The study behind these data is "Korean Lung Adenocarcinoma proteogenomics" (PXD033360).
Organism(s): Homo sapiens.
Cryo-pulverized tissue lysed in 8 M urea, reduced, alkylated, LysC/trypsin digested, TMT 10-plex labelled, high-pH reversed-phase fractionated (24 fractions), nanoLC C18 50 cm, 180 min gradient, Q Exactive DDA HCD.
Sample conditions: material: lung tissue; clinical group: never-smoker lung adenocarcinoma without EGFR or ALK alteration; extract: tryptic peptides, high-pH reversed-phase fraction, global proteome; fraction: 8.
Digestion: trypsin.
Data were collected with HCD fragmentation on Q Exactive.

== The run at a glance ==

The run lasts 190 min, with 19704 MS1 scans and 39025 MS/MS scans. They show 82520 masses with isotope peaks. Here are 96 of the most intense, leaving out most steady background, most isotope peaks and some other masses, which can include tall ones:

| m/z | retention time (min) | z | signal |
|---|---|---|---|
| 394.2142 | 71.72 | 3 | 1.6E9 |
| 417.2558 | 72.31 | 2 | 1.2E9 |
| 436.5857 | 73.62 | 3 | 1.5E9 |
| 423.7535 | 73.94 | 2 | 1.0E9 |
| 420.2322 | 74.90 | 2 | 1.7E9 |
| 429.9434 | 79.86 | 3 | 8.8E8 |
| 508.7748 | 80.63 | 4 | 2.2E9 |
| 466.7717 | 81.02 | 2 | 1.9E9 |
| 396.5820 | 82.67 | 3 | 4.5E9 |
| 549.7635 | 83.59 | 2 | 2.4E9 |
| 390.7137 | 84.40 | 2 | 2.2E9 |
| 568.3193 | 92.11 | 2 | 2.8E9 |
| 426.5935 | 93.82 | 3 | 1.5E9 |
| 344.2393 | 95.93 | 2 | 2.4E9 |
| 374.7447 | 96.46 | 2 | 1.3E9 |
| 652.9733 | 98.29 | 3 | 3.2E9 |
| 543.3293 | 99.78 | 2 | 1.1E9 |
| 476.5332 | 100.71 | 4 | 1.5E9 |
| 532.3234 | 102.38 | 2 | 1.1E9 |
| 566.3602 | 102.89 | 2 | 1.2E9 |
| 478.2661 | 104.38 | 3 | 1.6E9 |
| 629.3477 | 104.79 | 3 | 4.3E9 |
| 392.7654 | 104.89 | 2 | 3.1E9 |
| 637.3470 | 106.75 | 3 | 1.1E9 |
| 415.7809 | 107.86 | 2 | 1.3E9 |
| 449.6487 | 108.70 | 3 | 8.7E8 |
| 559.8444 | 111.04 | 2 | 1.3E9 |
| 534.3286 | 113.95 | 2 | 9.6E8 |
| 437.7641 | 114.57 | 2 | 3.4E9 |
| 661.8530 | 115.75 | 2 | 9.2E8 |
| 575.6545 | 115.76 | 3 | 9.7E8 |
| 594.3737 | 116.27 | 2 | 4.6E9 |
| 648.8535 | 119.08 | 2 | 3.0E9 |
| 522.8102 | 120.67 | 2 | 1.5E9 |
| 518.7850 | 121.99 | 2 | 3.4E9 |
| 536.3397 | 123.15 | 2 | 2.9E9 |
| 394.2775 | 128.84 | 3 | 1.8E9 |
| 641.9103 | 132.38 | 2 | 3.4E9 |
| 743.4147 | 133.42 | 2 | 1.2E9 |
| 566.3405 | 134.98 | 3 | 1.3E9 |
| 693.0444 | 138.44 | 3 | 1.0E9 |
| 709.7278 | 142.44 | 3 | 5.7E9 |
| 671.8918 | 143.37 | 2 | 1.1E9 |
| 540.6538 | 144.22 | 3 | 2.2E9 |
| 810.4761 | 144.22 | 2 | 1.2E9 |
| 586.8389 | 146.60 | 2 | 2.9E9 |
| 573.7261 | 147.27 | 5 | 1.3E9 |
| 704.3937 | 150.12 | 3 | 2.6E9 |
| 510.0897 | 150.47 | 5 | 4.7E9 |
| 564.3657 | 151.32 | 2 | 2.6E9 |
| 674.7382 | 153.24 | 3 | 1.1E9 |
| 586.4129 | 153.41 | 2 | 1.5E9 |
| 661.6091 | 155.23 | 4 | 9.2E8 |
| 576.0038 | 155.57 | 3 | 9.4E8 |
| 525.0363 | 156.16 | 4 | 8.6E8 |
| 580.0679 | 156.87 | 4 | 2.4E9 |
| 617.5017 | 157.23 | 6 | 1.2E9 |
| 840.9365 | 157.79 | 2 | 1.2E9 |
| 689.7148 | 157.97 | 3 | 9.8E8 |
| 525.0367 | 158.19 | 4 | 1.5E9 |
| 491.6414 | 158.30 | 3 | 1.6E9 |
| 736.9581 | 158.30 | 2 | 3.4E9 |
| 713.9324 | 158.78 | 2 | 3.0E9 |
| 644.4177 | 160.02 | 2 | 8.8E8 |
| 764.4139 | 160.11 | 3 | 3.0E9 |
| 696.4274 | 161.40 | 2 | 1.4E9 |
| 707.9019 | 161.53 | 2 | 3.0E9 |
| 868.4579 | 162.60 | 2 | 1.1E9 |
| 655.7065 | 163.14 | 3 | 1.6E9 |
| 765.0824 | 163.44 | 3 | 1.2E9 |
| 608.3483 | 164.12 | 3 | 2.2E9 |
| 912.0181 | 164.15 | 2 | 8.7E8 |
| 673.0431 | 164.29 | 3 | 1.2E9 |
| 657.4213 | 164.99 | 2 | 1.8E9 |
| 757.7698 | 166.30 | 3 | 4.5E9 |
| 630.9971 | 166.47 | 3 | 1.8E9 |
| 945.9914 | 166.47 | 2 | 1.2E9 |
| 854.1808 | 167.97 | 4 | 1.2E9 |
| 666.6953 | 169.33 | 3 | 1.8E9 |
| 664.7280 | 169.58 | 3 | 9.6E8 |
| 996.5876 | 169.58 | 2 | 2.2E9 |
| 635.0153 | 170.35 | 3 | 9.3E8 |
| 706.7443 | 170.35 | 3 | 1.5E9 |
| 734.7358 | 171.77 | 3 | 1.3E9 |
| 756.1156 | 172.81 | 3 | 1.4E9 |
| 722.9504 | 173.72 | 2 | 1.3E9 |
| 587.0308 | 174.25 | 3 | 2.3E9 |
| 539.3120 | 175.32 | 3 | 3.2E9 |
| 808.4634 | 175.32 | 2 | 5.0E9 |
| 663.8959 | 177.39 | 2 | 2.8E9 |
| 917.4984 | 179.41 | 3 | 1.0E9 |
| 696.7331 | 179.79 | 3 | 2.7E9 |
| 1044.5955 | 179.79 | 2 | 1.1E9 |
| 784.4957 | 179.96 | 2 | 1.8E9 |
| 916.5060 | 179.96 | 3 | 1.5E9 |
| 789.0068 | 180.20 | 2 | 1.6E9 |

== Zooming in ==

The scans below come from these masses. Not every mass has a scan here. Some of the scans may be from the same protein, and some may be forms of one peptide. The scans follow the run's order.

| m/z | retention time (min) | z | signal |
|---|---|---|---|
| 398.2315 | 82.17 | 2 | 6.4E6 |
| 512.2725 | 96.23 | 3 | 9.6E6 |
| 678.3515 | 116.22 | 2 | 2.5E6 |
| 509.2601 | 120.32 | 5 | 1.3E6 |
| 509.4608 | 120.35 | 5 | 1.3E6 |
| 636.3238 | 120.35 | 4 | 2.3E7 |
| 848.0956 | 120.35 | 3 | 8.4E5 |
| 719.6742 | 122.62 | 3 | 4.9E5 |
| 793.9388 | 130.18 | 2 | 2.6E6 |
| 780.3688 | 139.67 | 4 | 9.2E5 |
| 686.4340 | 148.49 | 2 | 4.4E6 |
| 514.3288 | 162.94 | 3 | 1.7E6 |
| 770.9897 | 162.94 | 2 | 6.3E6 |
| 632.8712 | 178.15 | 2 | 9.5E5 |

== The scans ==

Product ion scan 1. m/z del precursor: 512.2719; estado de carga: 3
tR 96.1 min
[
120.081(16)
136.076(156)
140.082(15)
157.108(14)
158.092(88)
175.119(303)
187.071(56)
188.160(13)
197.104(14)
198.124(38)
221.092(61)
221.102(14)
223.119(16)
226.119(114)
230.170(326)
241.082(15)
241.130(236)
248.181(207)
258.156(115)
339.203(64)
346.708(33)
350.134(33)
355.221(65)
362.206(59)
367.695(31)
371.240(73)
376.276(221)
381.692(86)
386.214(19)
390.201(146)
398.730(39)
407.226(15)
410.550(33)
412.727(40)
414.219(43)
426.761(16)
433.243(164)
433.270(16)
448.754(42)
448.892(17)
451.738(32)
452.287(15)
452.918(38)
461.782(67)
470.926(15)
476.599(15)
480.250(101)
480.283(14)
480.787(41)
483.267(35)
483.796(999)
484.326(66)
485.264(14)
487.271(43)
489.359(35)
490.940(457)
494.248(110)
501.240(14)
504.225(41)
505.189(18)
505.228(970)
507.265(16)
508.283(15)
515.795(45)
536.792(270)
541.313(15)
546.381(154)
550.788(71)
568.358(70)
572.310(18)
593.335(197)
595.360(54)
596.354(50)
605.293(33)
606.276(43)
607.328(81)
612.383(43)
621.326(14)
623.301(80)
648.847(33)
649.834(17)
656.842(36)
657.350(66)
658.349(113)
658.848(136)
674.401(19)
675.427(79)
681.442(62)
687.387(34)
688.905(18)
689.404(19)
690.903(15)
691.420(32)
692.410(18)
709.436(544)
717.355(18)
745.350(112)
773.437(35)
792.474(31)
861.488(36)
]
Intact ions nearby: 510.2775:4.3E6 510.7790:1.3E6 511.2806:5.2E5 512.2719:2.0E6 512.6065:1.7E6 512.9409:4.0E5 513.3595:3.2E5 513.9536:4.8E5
Fragment matches:
175.12 y1 +R
773.44 y6
515.80 y8++ +TR
390.20 b1 +(+229.16)-C(+57.02)
505.23 b2 +D
606.28 b3 +T
381.69 b4++ +R
494.25 b6++ +PQ
550.79 b7++ +L
607.33 b8++ +L
157.11 y1-H2O
158.09 y1-NH3
258.16 y2-CH4SO
371.24 y3-CH4SO
484.33 y4-CH4SO
612.38 y5-CH4SO
709.44 y6-CH4SO
483.80 y8-CH4SO++
745.35 b4-NH3
362.21 a1
490.94 parent-CH4SO+++
339.20 int(PQL)
452.29 int(PQLL)
483.27 int(TRPQ)
230.17 whole tag
Leading candidate: (+229.16)-C(+57.02)DTRPQLLM(+15.99)R [0.99]
From: Integrin beta-2 (ITGB2, P05107)

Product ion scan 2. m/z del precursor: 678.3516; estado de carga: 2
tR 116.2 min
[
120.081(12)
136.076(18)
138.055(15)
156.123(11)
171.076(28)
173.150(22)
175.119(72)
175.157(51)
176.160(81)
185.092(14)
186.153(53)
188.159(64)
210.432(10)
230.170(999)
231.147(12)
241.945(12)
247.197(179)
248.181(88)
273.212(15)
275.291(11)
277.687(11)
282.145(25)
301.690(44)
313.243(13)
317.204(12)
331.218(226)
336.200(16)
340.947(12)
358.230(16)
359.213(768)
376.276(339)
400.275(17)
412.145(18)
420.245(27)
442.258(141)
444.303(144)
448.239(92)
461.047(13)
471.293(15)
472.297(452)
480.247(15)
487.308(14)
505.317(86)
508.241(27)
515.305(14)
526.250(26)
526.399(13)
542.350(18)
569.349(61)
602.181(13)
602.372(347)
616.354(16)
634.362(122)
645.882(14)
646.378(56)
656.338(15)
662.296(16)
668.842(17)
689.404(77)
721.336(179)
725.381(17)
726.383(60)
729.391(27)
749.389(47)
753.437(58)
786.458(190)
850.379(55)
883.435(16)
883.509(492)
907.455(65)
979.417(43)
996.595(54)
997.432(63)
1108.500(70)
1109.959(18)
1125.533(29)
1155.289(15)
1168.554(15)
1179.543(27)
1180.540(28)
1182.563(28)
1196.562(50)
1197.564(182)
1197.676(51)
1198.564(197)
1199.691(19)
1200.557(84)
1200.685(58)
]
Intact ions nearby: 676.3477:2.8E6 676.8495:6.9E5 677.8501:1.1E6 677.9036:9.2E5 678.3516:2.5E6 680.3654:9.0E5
Fragment matches: none
Leading candidate: no reliable match
Seems to contain ions of: (+229.16)-ELPPSPEK(+229.16) (2+), giving y1 376.28, b2 472.30, y2 505.32, b3 569.35, y3 602.37, y4 689.40, b5 753.44, y5 786.46, y6 883.51, y7 996.60

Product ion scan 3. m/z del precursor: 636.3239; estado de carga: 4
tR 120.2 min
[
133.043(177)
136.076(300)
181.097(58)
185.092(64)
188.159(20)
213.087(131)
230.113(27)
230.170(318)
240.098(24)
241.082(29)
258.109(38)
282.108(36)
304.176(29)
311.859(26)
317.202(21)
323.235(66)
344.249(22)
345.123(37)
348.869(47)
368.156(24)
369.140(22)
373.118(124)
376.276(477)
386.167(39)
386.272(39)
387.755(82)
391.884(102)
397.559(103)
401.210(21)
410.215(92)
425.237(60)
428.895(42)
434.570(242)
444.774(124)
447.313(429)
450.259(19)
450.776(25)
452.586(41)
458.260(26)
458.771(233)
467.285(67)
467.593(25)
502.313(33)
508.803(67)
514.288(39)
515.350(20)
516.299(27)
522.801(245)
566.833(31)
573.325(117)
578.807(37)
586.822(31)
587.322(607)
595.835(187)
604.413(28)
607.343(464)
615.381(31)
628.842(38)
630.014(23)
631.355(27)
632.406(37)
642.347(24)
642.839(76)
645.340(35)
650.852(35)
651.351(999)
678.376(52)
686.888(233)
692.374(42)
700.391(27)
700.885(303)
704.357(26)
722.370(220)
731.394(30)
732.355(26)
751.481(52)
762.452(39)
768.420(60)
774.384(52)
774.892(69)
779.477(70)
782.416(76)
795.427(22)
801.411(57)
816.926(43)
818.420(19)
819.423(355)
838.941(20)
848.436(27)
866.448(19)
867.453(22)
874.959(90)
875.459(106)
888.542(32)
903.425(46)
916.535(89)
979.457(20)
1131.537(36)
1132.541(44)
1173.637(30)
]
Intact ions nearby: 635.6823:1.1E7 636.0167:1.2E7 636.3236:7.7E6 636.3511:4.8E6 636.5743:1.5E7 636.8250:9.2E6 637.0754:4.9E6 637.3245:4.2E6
Fragment matches:
376.28 y1 +K(+229.16)
447.31 y2 +A
607.34 y3 +C(+57.02)
304.18 y3++
722.37 y4 +D
819.42 y5 +P
410.22 y5++
979.46 y6 +C(+57.02)
386.27 b1 +(+229.16)-R
632.41 b3 +FV
779.48 b4 +F
916.54 b5 +H
458.77 b5++
522.80 b6++ +Q
348.87 b6+++
1173.64 b7 +E
587.32 b7++
391.88 b7+++
651.35 b8++ +Q
434.57 b8+++
700.89 b9++ +V
467.59 b9+++
782.42 b10++ +Y
704.36 y4-H2O
801.41 y5-H2O
401.21 y5-H2O++
615.38 b3-NH3
762.45 b4-NH3
450.26 b5-NH3++
514.29 b6-NH3++
578.81 b7-NH3++
642.35 b8-H2O++
642.84 b8-NH3++
692.37 b9-NH3++
604.41 a3
751.48 a4
888.54 a5
185.09 int(PD-CO)
213.09 int(PD)
230.11 int(QE-CO)
240.10 int(QE-H2O)
258.11 int(QE)
368.16 int(QEQ-H2O)
373.12 int(C(+57.02)PD)
386.17 int(QEQ)
133.04 imm C(cam)
136.08 imm Y
230.17 whole tag
Leading candidate: (+229.16)-RFVFHQEQVYC(+57.02)PDC(+57.02)AK(+229.16) [0.99]
From: Isoform 1 of Four and a half LIM domains protein 1 (FHL1, Q13642-1) (or a close relative)
Looks chimeric with: (+229.16)-SQAEEEIDEIRK(+229.16) (3+), giving b3 516.30, b4 645.34, b5 774.38, b6 903.43, b8 1131.54

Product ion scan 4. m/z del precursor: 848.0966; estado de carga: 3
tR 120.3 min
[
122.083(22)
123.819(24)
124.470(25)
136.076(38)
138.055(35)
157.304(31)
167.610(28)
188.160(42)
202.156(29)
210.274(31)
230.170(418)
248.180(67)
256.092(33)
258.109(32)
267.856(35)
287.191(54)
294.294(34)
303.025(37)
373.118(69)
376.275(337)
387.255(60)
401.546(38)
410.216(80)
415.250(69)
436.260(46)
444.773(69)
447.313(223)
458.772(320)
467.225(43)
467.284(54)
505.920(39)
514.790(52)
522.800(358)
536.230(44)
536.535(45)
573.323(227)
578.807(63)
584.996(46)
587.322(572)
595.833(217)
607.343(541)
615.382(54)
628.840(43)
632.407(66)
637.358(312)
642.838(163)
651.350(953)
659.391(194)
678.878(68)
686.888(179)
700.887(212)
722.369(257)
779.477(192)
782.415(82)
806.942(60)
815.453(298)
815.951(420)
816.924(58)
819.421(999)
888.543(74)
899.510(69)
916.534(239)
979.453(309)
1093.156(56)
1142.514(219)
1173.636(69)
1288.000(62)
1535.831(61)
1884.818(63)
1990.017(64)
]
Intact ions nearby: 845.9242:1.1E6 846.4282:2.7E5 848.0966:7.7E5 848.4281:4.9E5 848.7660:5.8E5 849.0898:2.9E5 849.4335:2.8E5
The same neutral mass as scan 3, in a different charge state and at about the same time. Recurring here: that scan's b10++, y1, y2, y3, y4, y5, y5++ and y6.
Fragment matches:
376.28 y1 +K(+229.16)
447.31 y2 +A
607.34 y3 +C(+57.02)
722.37 y4 +D
819.42 y5 +P
410.22 y5++
979.45 y6 +C(+57.02)
1142.51 y7 +Y
632.41 b3 +(+229.16)-RFV
779.48 b4 +F
916.53 b5 +H
458.77 b5++
522.80 b6++ +Q
1173.64 b7 +E
587.32 b7++
651.35 b8++ +Q
700.89 b9++ +V
782.42 b10++ +Y
615.38 b3-NH3
899.51 b5-NH3
578.81 b7-NH3++
642.84 b8-NH3++
888.54 a5
258.11 int(QE)
373.12 int(C(+57.02)PD)
136.08 imm Y
230.17 whole tag
Leading candidate: (+229.16)-RFVFHQEQVYC(+57.02)PDC(+57.02)AK(+229.16) [0.99]
From: Isoform 1 of Four and a half LIM domains protein 1 (FHL1, Q13642-1) (or a close relative)

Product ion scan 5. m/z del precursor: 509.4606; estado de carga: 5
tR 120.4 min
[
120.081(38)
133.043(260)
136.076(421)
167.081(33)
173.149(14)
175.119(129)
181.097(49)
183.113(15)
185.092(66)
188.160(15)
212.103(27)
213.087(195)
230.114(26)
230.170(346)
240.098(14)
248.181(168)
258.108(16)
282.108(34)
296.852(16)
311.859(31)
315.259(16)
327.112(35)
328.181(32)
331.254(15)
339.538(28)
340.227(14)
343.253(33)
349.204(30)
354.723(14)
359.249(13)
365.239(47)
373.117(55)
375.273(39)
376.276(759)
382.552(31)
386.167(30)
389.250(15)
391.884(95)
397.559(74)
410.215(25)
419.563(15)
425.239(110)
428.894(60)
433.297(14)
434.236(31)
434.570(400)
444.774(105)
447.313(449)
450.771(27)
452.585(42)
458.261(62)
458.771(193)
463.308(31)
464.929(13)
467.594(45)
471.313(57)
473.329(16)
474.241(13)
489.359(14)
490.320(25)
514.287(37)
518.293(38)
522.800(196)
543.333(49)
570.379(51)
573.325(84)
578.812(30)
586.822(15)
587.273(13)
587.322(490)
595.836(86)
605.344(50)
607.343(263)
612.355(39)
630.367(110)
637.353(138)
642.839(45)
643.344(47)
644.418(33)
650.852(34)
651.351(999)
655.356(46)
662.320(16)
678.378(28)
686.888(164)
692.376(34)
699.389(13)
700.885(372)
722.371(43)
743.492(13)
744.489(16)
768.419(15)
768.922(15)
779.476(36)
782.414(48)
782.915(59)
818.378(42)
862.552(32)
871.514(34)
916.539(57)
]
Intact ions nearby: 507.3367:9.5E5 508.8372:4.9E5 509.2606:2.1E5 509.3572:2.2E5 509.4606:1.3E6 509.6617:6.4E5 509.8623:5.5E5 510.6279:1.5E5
Fragment matches:
376.28 y1 +K(+229.16)
447.31 y2 +A
607.34 y3 +C(+57.02)
722.37 y4 +D
410.22 y5++ +P
779.48 b4
916.54 b5 +H
458.77 b5++
522.80 b6++ +Q
587.32 b7++ +E
391.88 b7+++
651.35 b8++ +Q
434.57 b8+++
700.89 b9++ +V
467.59 b9+++
782.41 b10++ +Y
359.25 y1-NH3
514.29 b6-NH3++
578.81 b7-NH3++
642.84 b8-NH3++
692.38 b9-NH3++
185.09 int(PD-CO)
213.09 int(PD)
230.11 int(QE-CO)
240.10 int(QE-H2O)
258.11 int(QE)
373.12 int(C(+57.02)PD)
386.17 int(QEQ)
120.08 imm F
133.04 imm C(cam)
136.08 imm Y
230.17 whole tag
643.34 b8-NH3++ isotope
782.92 b10++ isotope
Leading candidate: (+229.16)-RFVFHQEQVYC(+57.02)PDC(+57.02)AK(+229.16) picked at isotope +1 [0.99]
From: Isoform 1 of Four and a half LIM domains protein 1 (FHL1, Q13642-1) (or a close relative)

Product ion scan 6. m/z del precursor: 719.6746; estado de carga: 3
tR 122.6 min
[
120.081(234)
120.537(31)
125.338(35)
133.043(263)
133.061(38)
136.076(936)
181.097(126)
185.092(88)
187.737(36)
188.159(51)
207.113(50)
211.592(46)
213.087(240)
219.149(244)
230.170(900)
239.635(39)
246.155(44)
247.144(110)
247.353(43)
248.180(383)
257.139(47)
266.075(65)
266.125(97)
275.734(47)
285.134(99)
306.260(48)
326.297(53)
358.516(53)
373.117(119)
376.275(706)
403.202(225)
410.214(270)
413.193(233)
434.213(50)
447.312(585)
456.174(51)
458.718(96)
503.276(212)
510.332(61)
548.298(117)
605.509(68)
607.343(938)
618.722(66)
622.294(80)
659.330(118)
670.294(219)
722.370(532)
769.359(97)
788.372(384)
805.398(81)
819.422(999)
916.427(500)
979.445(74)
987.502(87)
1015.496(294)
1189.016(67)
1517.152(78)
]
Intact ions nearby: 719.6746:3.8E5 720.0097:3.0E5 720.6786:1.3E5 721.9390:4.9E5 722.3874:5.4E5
Compared with scan 3, this peptide measures about 385.26 Da lighter. Shared peaks include that scan's y1, y2, y3, y4, y5, y5++ and y6. Shifted by that mass, divided by the ion's charge: scan 3's b3 to 247.14 (b2 here), b7 to 788.37 (b6 here), b8++ to 458.72 (b7++ here).
Fragment matches:
376.28 y1 +K(+229.16)
447.31 y2 +A
607.34 y3 +C(+57.02)
722.37 y4 +D
819.42 y5 +P
410.21 y5++
979.45 y6 +C(+57.02)
247.14 b2 +FV
659.33 b5 +FHQ
788.37 b6 +E
916.43 b7 +Q
458.72 b7++
1015.50 b8 +V
219.15 a2
987.50 a8
185.09 int(PD-CO)
213.09 int(PD)
257.14 int(FH-CO)
266.13 int(HQ)
285.13 int(FH)
373.12 int(C(+57.02)PD)
413.19 int(FHQ)
120.08 imm F
133.04 imm C(cam)
136.08 imm Y
230.17 whole tag
Leading candidate: FVFHQEQVYC(+57.02)PDC(+57.02)AK(+229.16) [0.99]
From: Isoform 1 of Four and a half LIM domains protein 1 (FHL1, Q13642-1) (or a close relative)

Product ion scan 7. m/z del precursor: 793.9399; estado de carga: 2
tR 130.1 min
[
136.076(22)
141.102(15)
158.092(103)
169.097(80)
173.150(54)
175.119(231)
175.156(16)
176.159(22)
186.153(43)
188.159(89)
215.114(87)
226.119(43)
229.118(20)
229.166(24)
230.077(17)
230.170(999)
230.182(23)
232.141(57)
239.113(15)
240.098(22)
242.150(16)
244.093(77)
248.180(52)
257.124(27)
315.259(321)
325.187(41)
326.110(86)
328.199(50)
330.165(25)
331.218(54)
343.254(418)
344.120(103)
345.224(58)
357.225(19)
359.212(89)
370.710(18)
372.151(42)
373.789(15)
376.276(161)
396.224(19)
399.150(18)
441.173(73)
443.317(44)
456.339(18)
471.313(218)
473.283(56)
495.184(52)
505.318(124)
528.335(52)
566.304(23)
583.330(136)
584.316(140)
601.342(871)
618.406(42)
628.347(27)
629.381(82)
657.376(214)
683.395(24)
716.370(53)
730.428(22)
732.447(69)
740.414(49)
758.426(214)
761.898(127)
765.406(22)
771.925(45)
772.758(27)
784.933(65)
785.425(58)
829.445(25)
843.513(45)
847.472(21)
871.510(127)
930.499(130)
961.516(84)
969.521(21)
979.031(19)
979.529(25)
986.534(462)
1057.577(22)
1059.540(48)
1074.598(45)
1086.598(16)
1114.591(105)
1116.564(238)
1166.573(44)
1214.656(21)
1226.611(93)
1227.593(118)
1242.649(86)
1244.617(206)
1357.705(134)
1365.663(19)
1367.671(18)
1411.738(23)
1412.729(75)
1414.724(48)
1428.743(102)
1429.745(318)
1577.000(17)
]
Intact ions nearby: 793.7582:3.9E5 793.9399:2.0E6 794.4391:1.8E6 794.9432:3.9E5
Fragment matches:
175.12 y1 +R
232.14 y2 +G
345.22 y3 +L
473.28 y4 +Q
601.34 y5 +Q
716.37 y6 +D
829.45 y7 +L
930.50 y8 +T
1059.54 y9 +E
1116.56 y10 +G
1244.62 y11 +Q
343.25 b1 +(+229.16)-L
471.31 b2 +Q
528.34 b3 +G
657.38 b4 +E
758.43 b5 +T
871.51 b6 +L
986.53 b7 +D
1114.59 b8 +Q
1242.65 b9 +Q
158.09 y1-NH3
215.11 y2-NH3
328.20 y3-NH3
584.32 y5-NH3
1226.61 y11-H2O
1227.59 y11-NH3
740.41 b5-H2O
315.26 a1
443.32 a2
629.38 a4
730.43 a5
843.51 a6
1086.60 a8
1214.66 a9
784.93 parent-H2O++
785.43 parent-NH3++
229.12 int(LD)
242.15 int(QL)
244.09 int(DQ)
257.12 int(QQ)
330.17 int(TLD)
372.15 int(DQQ)
230.17 whole tag
Leading candidate: (+229.16)-LQGETLDQQLGR [0.99]
From: NPC intracellular cholesterol transporter 1 (NPC1, O15118)

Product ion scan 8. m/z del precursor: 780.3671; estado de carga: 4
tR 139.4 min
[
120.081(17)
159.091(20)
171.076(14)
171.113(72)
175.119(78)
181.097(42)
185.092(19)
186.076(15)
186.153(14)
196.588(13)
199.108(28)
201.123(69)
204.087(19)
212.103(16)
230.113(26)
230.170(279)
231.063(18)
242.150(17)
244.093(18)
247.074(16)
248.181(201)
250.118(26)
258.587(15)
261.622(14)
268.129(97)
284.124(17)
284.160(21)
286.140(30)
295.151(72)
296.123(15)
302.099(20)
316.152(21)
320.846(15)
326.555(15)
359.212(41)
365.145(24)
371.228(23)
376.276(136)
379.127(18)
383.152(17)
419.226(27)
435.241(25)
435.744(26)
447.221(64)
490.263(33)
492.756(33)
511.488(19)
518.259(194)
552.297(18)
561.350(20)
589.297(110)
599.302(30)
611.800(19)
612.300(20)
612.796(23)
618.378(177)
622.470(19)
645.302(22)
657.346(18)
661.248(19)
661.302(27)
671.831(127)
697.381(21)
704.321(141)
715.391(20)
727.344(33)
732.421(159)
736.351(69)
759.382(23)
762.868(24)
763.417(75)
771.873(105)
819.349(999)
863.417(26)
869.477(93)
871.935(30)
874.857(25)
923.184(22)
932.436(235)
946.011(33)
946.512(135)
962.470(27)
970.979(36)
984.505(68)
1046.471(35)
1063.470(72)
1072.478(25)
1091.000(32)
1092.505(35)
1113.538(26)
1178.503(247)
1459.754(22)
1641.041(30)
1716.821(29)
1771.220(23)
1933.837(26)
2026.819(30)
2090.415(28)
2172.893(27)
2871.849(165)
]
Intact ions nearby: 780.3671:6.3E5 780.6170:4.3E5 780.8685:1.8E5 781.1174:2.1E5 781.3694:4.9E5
Fragment matches:
376.28 y1 +K(+229.16)
561.35 y3 +GQ
618.38 y4 +G
732.42 y5 +N
869.48 y6 +H
435.24 y6++
984.51 y7 +D
492.76 y7++
1113.54 y8 +E
671.83 y10++ +TQ
736.35 y11++ +E
771.87 y12++ +A
871.94 y14++ +SL
970.98 y16++ +PT
447.22 b2 +(+229.16)-GC(+57.02)
518.26 b3 +A
589.30 b4 +A
704.32 b5 +D
819.35 b6 +D
932.44 b7 +I
1063.47 b8 +M
1178.50 b9 +D
715.39 y5-NH3
612.30 y9-H2O++
612.80 y9-NH3++
727.34 y11-H2O++
762.87 y12-H2O++
863.42 y14-NH3++
962.47 y16-NH3++
419.23 a2
490.26 a3
171.11 int(PT-CO)
181.10 int(PT-H2O)
199.11 int(PT)
201.12 int(SL)
212.10 int(TQ-H2O)
230.11 int(TQ)
231.06 int(DD)
247.07 int(MD)
268.13 int(PTS-H2O)
286.14 int(PTS)
302.10 int(ADD)
599.30 int(PTSLAE)
230.17 whole tag
435.74 y6++ isotope
Leading candidate: (+229.16)-GC(+57.02)AADDIMDPTSLAETQEDHNGGQK(+229.16) [0.99]
From: Integrin beta-2 (ITGB2, P05107)

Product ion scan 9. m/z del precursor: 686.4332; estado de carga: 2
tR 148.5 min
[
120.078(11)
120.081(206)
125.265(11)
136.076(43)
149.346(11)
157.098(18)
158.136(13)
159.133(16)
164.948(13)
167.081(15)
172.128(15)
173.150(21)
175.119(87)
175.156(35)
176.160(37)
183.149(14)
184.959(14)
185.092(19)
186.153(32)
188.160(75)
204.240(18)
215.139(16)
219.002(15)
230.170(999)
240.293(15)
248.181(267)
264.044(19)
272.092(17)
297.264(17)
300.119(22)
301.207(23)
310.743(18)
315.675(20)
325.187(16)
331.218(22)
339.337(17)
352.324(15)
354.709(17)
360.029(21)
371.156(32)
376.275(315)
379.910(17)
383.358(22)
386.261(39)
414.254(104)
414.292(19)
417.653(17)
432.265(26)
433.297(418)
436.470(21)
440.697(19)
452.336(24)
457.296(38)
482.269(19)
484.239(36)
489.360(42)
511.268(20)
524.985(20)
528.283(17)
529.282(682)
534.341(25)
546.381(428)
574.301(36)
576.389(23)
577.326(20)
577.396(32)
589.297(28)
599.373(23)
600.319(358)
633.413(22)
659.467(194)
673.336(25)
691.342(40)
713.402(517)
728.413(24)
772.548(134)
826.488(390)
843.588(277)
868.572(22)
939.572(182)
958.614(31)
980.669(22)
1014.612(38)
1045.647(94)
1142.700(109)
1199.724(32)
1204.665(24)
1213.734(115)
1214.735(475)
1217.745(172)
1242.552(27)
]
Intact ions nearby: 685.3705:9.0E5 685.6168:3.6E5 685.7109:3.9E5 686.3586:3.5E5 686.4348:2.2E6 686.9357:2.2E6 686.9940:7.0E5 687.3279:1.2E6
Fragment matches:
376.28 y1 +K(+229.16)
433.30 y2 +G
546.38 y3 +L
659.47 y4 +I
772.55 y5 +L
843.59 y6 +A
958.61 y7 +D
1045.65 y8 +S
414.25 b2 +(+229.16)-PS
529.28 b3 +D
600.32 b4 +A
713.40 b5 +L
826.49 b6 +I
939.57 b7 +L
511.27 b3-H2O
386.26 a2
230.17 whole tag
Leading candidate: (+229.16)-PSDALILGK(+229.16) [0.99]
From: S-methyl-5'-thioadenosine phosphorylase (MTAP, Q13126)

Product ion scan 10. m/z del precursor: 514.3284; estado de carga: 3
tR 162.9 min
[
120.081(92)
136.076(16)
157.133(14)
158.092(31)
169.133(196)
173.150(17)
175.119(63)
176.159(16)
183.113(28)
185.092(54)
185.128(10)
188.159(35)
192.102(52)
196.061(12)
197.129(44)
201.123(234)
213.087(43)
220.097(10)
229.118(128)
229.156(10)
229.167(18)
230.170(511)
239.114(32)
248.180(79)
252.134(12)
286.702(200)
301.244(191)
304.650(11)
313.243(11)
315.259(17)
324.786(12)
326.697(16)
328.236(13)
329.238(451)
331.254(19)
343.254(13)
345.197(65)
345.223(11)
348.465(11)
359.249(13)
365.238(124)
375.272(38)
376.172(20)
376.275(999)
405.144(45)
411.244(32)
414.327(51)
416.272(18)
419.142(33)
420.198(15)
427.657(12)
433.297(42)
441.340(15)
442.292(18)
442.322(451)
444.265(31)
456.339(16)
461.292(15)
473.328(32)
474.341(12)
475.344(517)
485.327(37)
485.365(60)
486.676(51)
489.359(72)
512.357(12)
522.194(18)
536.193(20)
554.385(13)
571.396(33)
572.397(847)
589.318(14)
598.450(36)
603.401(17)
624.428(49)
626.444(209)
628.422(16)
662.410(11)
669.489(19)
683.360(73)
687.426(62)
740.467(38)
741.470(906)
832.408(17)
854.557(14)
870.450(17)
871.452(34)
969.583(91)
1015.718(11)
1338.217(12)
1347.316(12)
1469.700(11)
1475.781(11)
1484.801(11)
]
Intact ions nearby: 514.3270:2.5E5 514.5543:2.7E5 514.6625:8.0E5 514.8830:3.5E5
Fragment matches:
376.28 y1 +K(+229.16)
475.34 y2 +V
572.40 y3 +P
286.70 y3++
687.43 y4 +D
329.24 b1 +(+229.16)-V
442.32 b2 +I
626.44 b4 +AI
741.47 b5 +D
854.56 b6 +I
969.58 b7 +D
359.25 y1-NH3
554.39 y3-H2O
301.24 a1
414.33 a2
485.37 a3
598.45 a4
157.13 int(IA-CO)
169.13 int(PV-CO)
185.09 int(DP-CO)
185.13 int(IA)
197.13 int(PV)
201.12 int(ID-CO)
213.09 int(DP)
229.12 int(ID)
230.17 whole tag
Leading candidate: (+229.16)-VIAIDIDPVK(+229.16) [0.99]
From: Trimethylguanosine synthase (TGS1, Q96RS0)

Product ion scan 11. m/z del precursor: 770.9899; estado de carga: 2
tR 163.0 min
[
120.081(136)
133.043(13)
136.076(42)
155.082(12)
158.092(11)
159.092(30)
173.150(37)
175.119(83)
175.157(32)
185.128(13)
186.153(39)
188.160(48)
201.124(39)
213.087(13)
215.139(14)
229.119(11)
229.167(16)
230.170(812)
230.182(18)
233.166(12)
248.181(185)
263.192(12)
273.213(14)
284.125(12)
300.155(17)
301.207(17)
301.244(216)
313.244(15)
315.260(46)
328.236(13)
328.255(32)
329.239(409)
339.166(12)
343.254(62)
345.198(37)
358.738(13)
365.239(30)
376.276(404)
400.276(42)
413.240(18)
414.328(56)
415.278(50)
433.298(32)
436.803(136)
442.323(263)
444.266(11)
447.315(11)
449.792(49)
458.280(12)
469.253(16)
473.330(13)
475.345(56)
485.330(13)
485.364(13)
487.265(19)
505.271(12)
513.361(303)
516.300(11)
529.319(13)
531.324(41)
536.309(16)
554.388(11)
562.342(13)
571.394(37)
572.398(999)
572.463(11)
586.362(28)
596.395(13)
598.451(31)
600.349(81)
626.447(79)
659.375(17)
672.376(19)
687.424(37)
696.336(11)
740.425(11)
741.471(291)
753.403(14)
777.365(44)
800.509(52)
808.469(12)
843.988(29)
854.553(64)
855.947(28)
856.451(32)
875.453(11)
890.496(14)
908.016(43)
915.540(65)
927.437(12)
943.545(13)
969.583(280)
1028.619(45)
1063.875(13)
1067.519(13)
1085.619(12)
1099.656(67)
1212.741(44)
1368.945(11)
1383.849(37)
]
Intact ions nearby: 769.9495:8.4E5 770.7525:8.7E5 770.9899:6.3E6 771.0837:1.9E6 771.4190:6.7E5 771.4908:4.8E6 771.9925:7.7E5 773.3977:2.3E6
Same neutral mass as scan 10, in a different charge state and at about the same time. Shared peaks include that scan's b4, b5, b6, b7, y1, y2, y3 and y4.
Fragment matches:
376.28 y1 +K(+229.16)
475.35 y2 +V
572.40 y3 +P
687.42 y4 +D
800.51 y5 +I
915.54 y6 +D
1028.62 y7 +I
1099.66 y8 +A
1212.74 y9 +I
329.24 b1 +(+229.16)-V
442.32 b2 +I
513.36 b3 +A
626.45 b4 +I
741.47 b5 +D
854.55 b6 +I
969.58 b7 +D
554.39 y3-H2O
301.24 a1
414.33 a2
485.36 a3
598.45 a4
185.13 int(IA)
201.12 int(ID-CO)
213.09 int(DP)
229.12 int(ID)
300.16 int(AID)
413.24 int(IAID)
230.17 whole tag
Leading candidate: (+229.16)-VIAIDIDPVK(+229.16) [0.99]
From: Trimethylguanosine synthase (TGS1, Q96RS0)

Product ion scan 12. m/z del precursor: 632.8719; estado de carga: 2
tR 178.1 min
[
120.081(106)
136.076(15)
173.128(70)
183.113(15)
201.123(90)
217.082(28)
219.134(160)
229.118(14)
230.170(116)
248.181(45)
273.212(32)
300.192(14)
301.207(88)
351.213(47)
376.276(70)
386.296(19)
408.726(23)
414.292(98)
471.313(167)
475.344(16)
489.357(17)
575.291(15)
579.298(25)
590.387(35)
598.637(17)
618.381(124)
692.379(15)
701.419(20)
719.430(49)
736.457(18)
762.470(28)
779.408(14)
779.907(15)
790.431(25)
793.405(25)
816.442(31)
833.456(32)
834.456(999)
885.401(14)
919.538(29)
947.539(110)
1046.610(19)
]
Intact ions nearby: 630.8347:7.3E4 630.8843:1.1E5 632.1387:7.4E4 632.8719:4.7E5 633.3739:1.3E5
Fragment matches:
219.13 y2 +TV
301.21 b1 +(+229.16)-A
414.29 b2 +L
471.31 b3 +G
618.38 b4 +F
719.43 b5 +T
834.46 b6 +D
947.54 b7 +I
1046.61 b8 +V
201.12 y2-H2O
300.19 y3-H2O
701.42 b5-H2O
816.44 b6-H2O
273.21 a1
386.30 a2
590.39 a4
217.08 int(TD)
229.12 int(DI)
120.08 imm F
230.17 whole tag
Leading candidate: (+229.16)-ALGFTDIVTV [0.99]
From: Integrin beta-2 (ITGB2, P05107)

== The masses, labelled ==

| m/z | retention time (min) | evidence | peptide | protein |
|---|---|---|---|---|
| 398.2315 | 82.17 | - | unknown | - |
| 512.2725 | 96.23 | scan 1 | (+229.16)-C(+57.02)DTRPQLLM(+15.99)R | ITGB2 |
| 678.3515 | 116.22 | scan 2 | unknown | - |
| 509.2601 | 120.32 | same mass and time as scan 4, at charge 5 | (+229.16)-RFVFHQEQVYC(+57.02)PDC(+57.02)AK(+229.16) | FHL1 (or a close relative) |
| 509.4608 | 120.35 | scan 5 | (+229.16)-RFVFHQEQVYC(+57.02)PDC(+57.02)AK(+229.16) picked at isotope +1 | FHL1 (or a close relative) |
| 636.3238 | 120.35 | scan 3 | (+229.16)-RFVFHQEQVYC(+57.02)PDC(+57.02)AK(+229.16) | FHL1 (or a close relative) |
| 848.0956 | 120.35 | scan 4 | (+229.16)-RFVFHQEQVYC(+57.02)PDC(+57.02)AK(+229.16) | FHL1 (or a close relative) |
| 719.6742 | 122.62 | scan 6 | FVFHQEQVYC(+57.02)PDC(+57.02)AK(+229.16) | FHL1 (or a close relative) |
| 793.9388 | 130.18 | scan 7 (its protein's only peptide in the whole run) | (+229.16)-LQGETLDQQLGR | NPC1 (rests on one peptide) |
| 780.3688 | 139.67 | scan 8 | (+229.16)-GC(+57.02)AADDIMDPTSLAETQEDHNGGQK(+229.16) | ITGB2 |
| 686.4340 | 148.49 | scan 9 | (+229.16)-PSDALILGK(+229.16) | MTAP |
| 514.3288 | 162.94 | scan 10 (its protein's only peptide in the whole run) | (+229.16)-VIAIDIDPVK(+229.16) | TGS1 (rests on one peptide) |
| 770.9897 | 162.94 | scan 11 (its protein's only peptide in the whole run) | (+229.16)-VIAIDIDPVK(+229.16) | TGS1 (rests on one peptide) |
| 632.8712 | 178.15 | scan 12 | (+229.16)-ALGFTDIVTV | ITGB2 |

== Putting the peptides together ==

- Scans 1, 8 and 12: 3 peptides of Integrin beta-2 (ITGB2, P05107). These scans cover residues 62-96 and 430-439 of its 769 residues.
- Scans 3, 4, 5 and 6: 2 peptides of Isoform 1 of Four and a half LIM domains protein 1 (FHL1, Q13642-1). These scans cover residues 263-278 of its 280 residues. Each could also come from a close relative.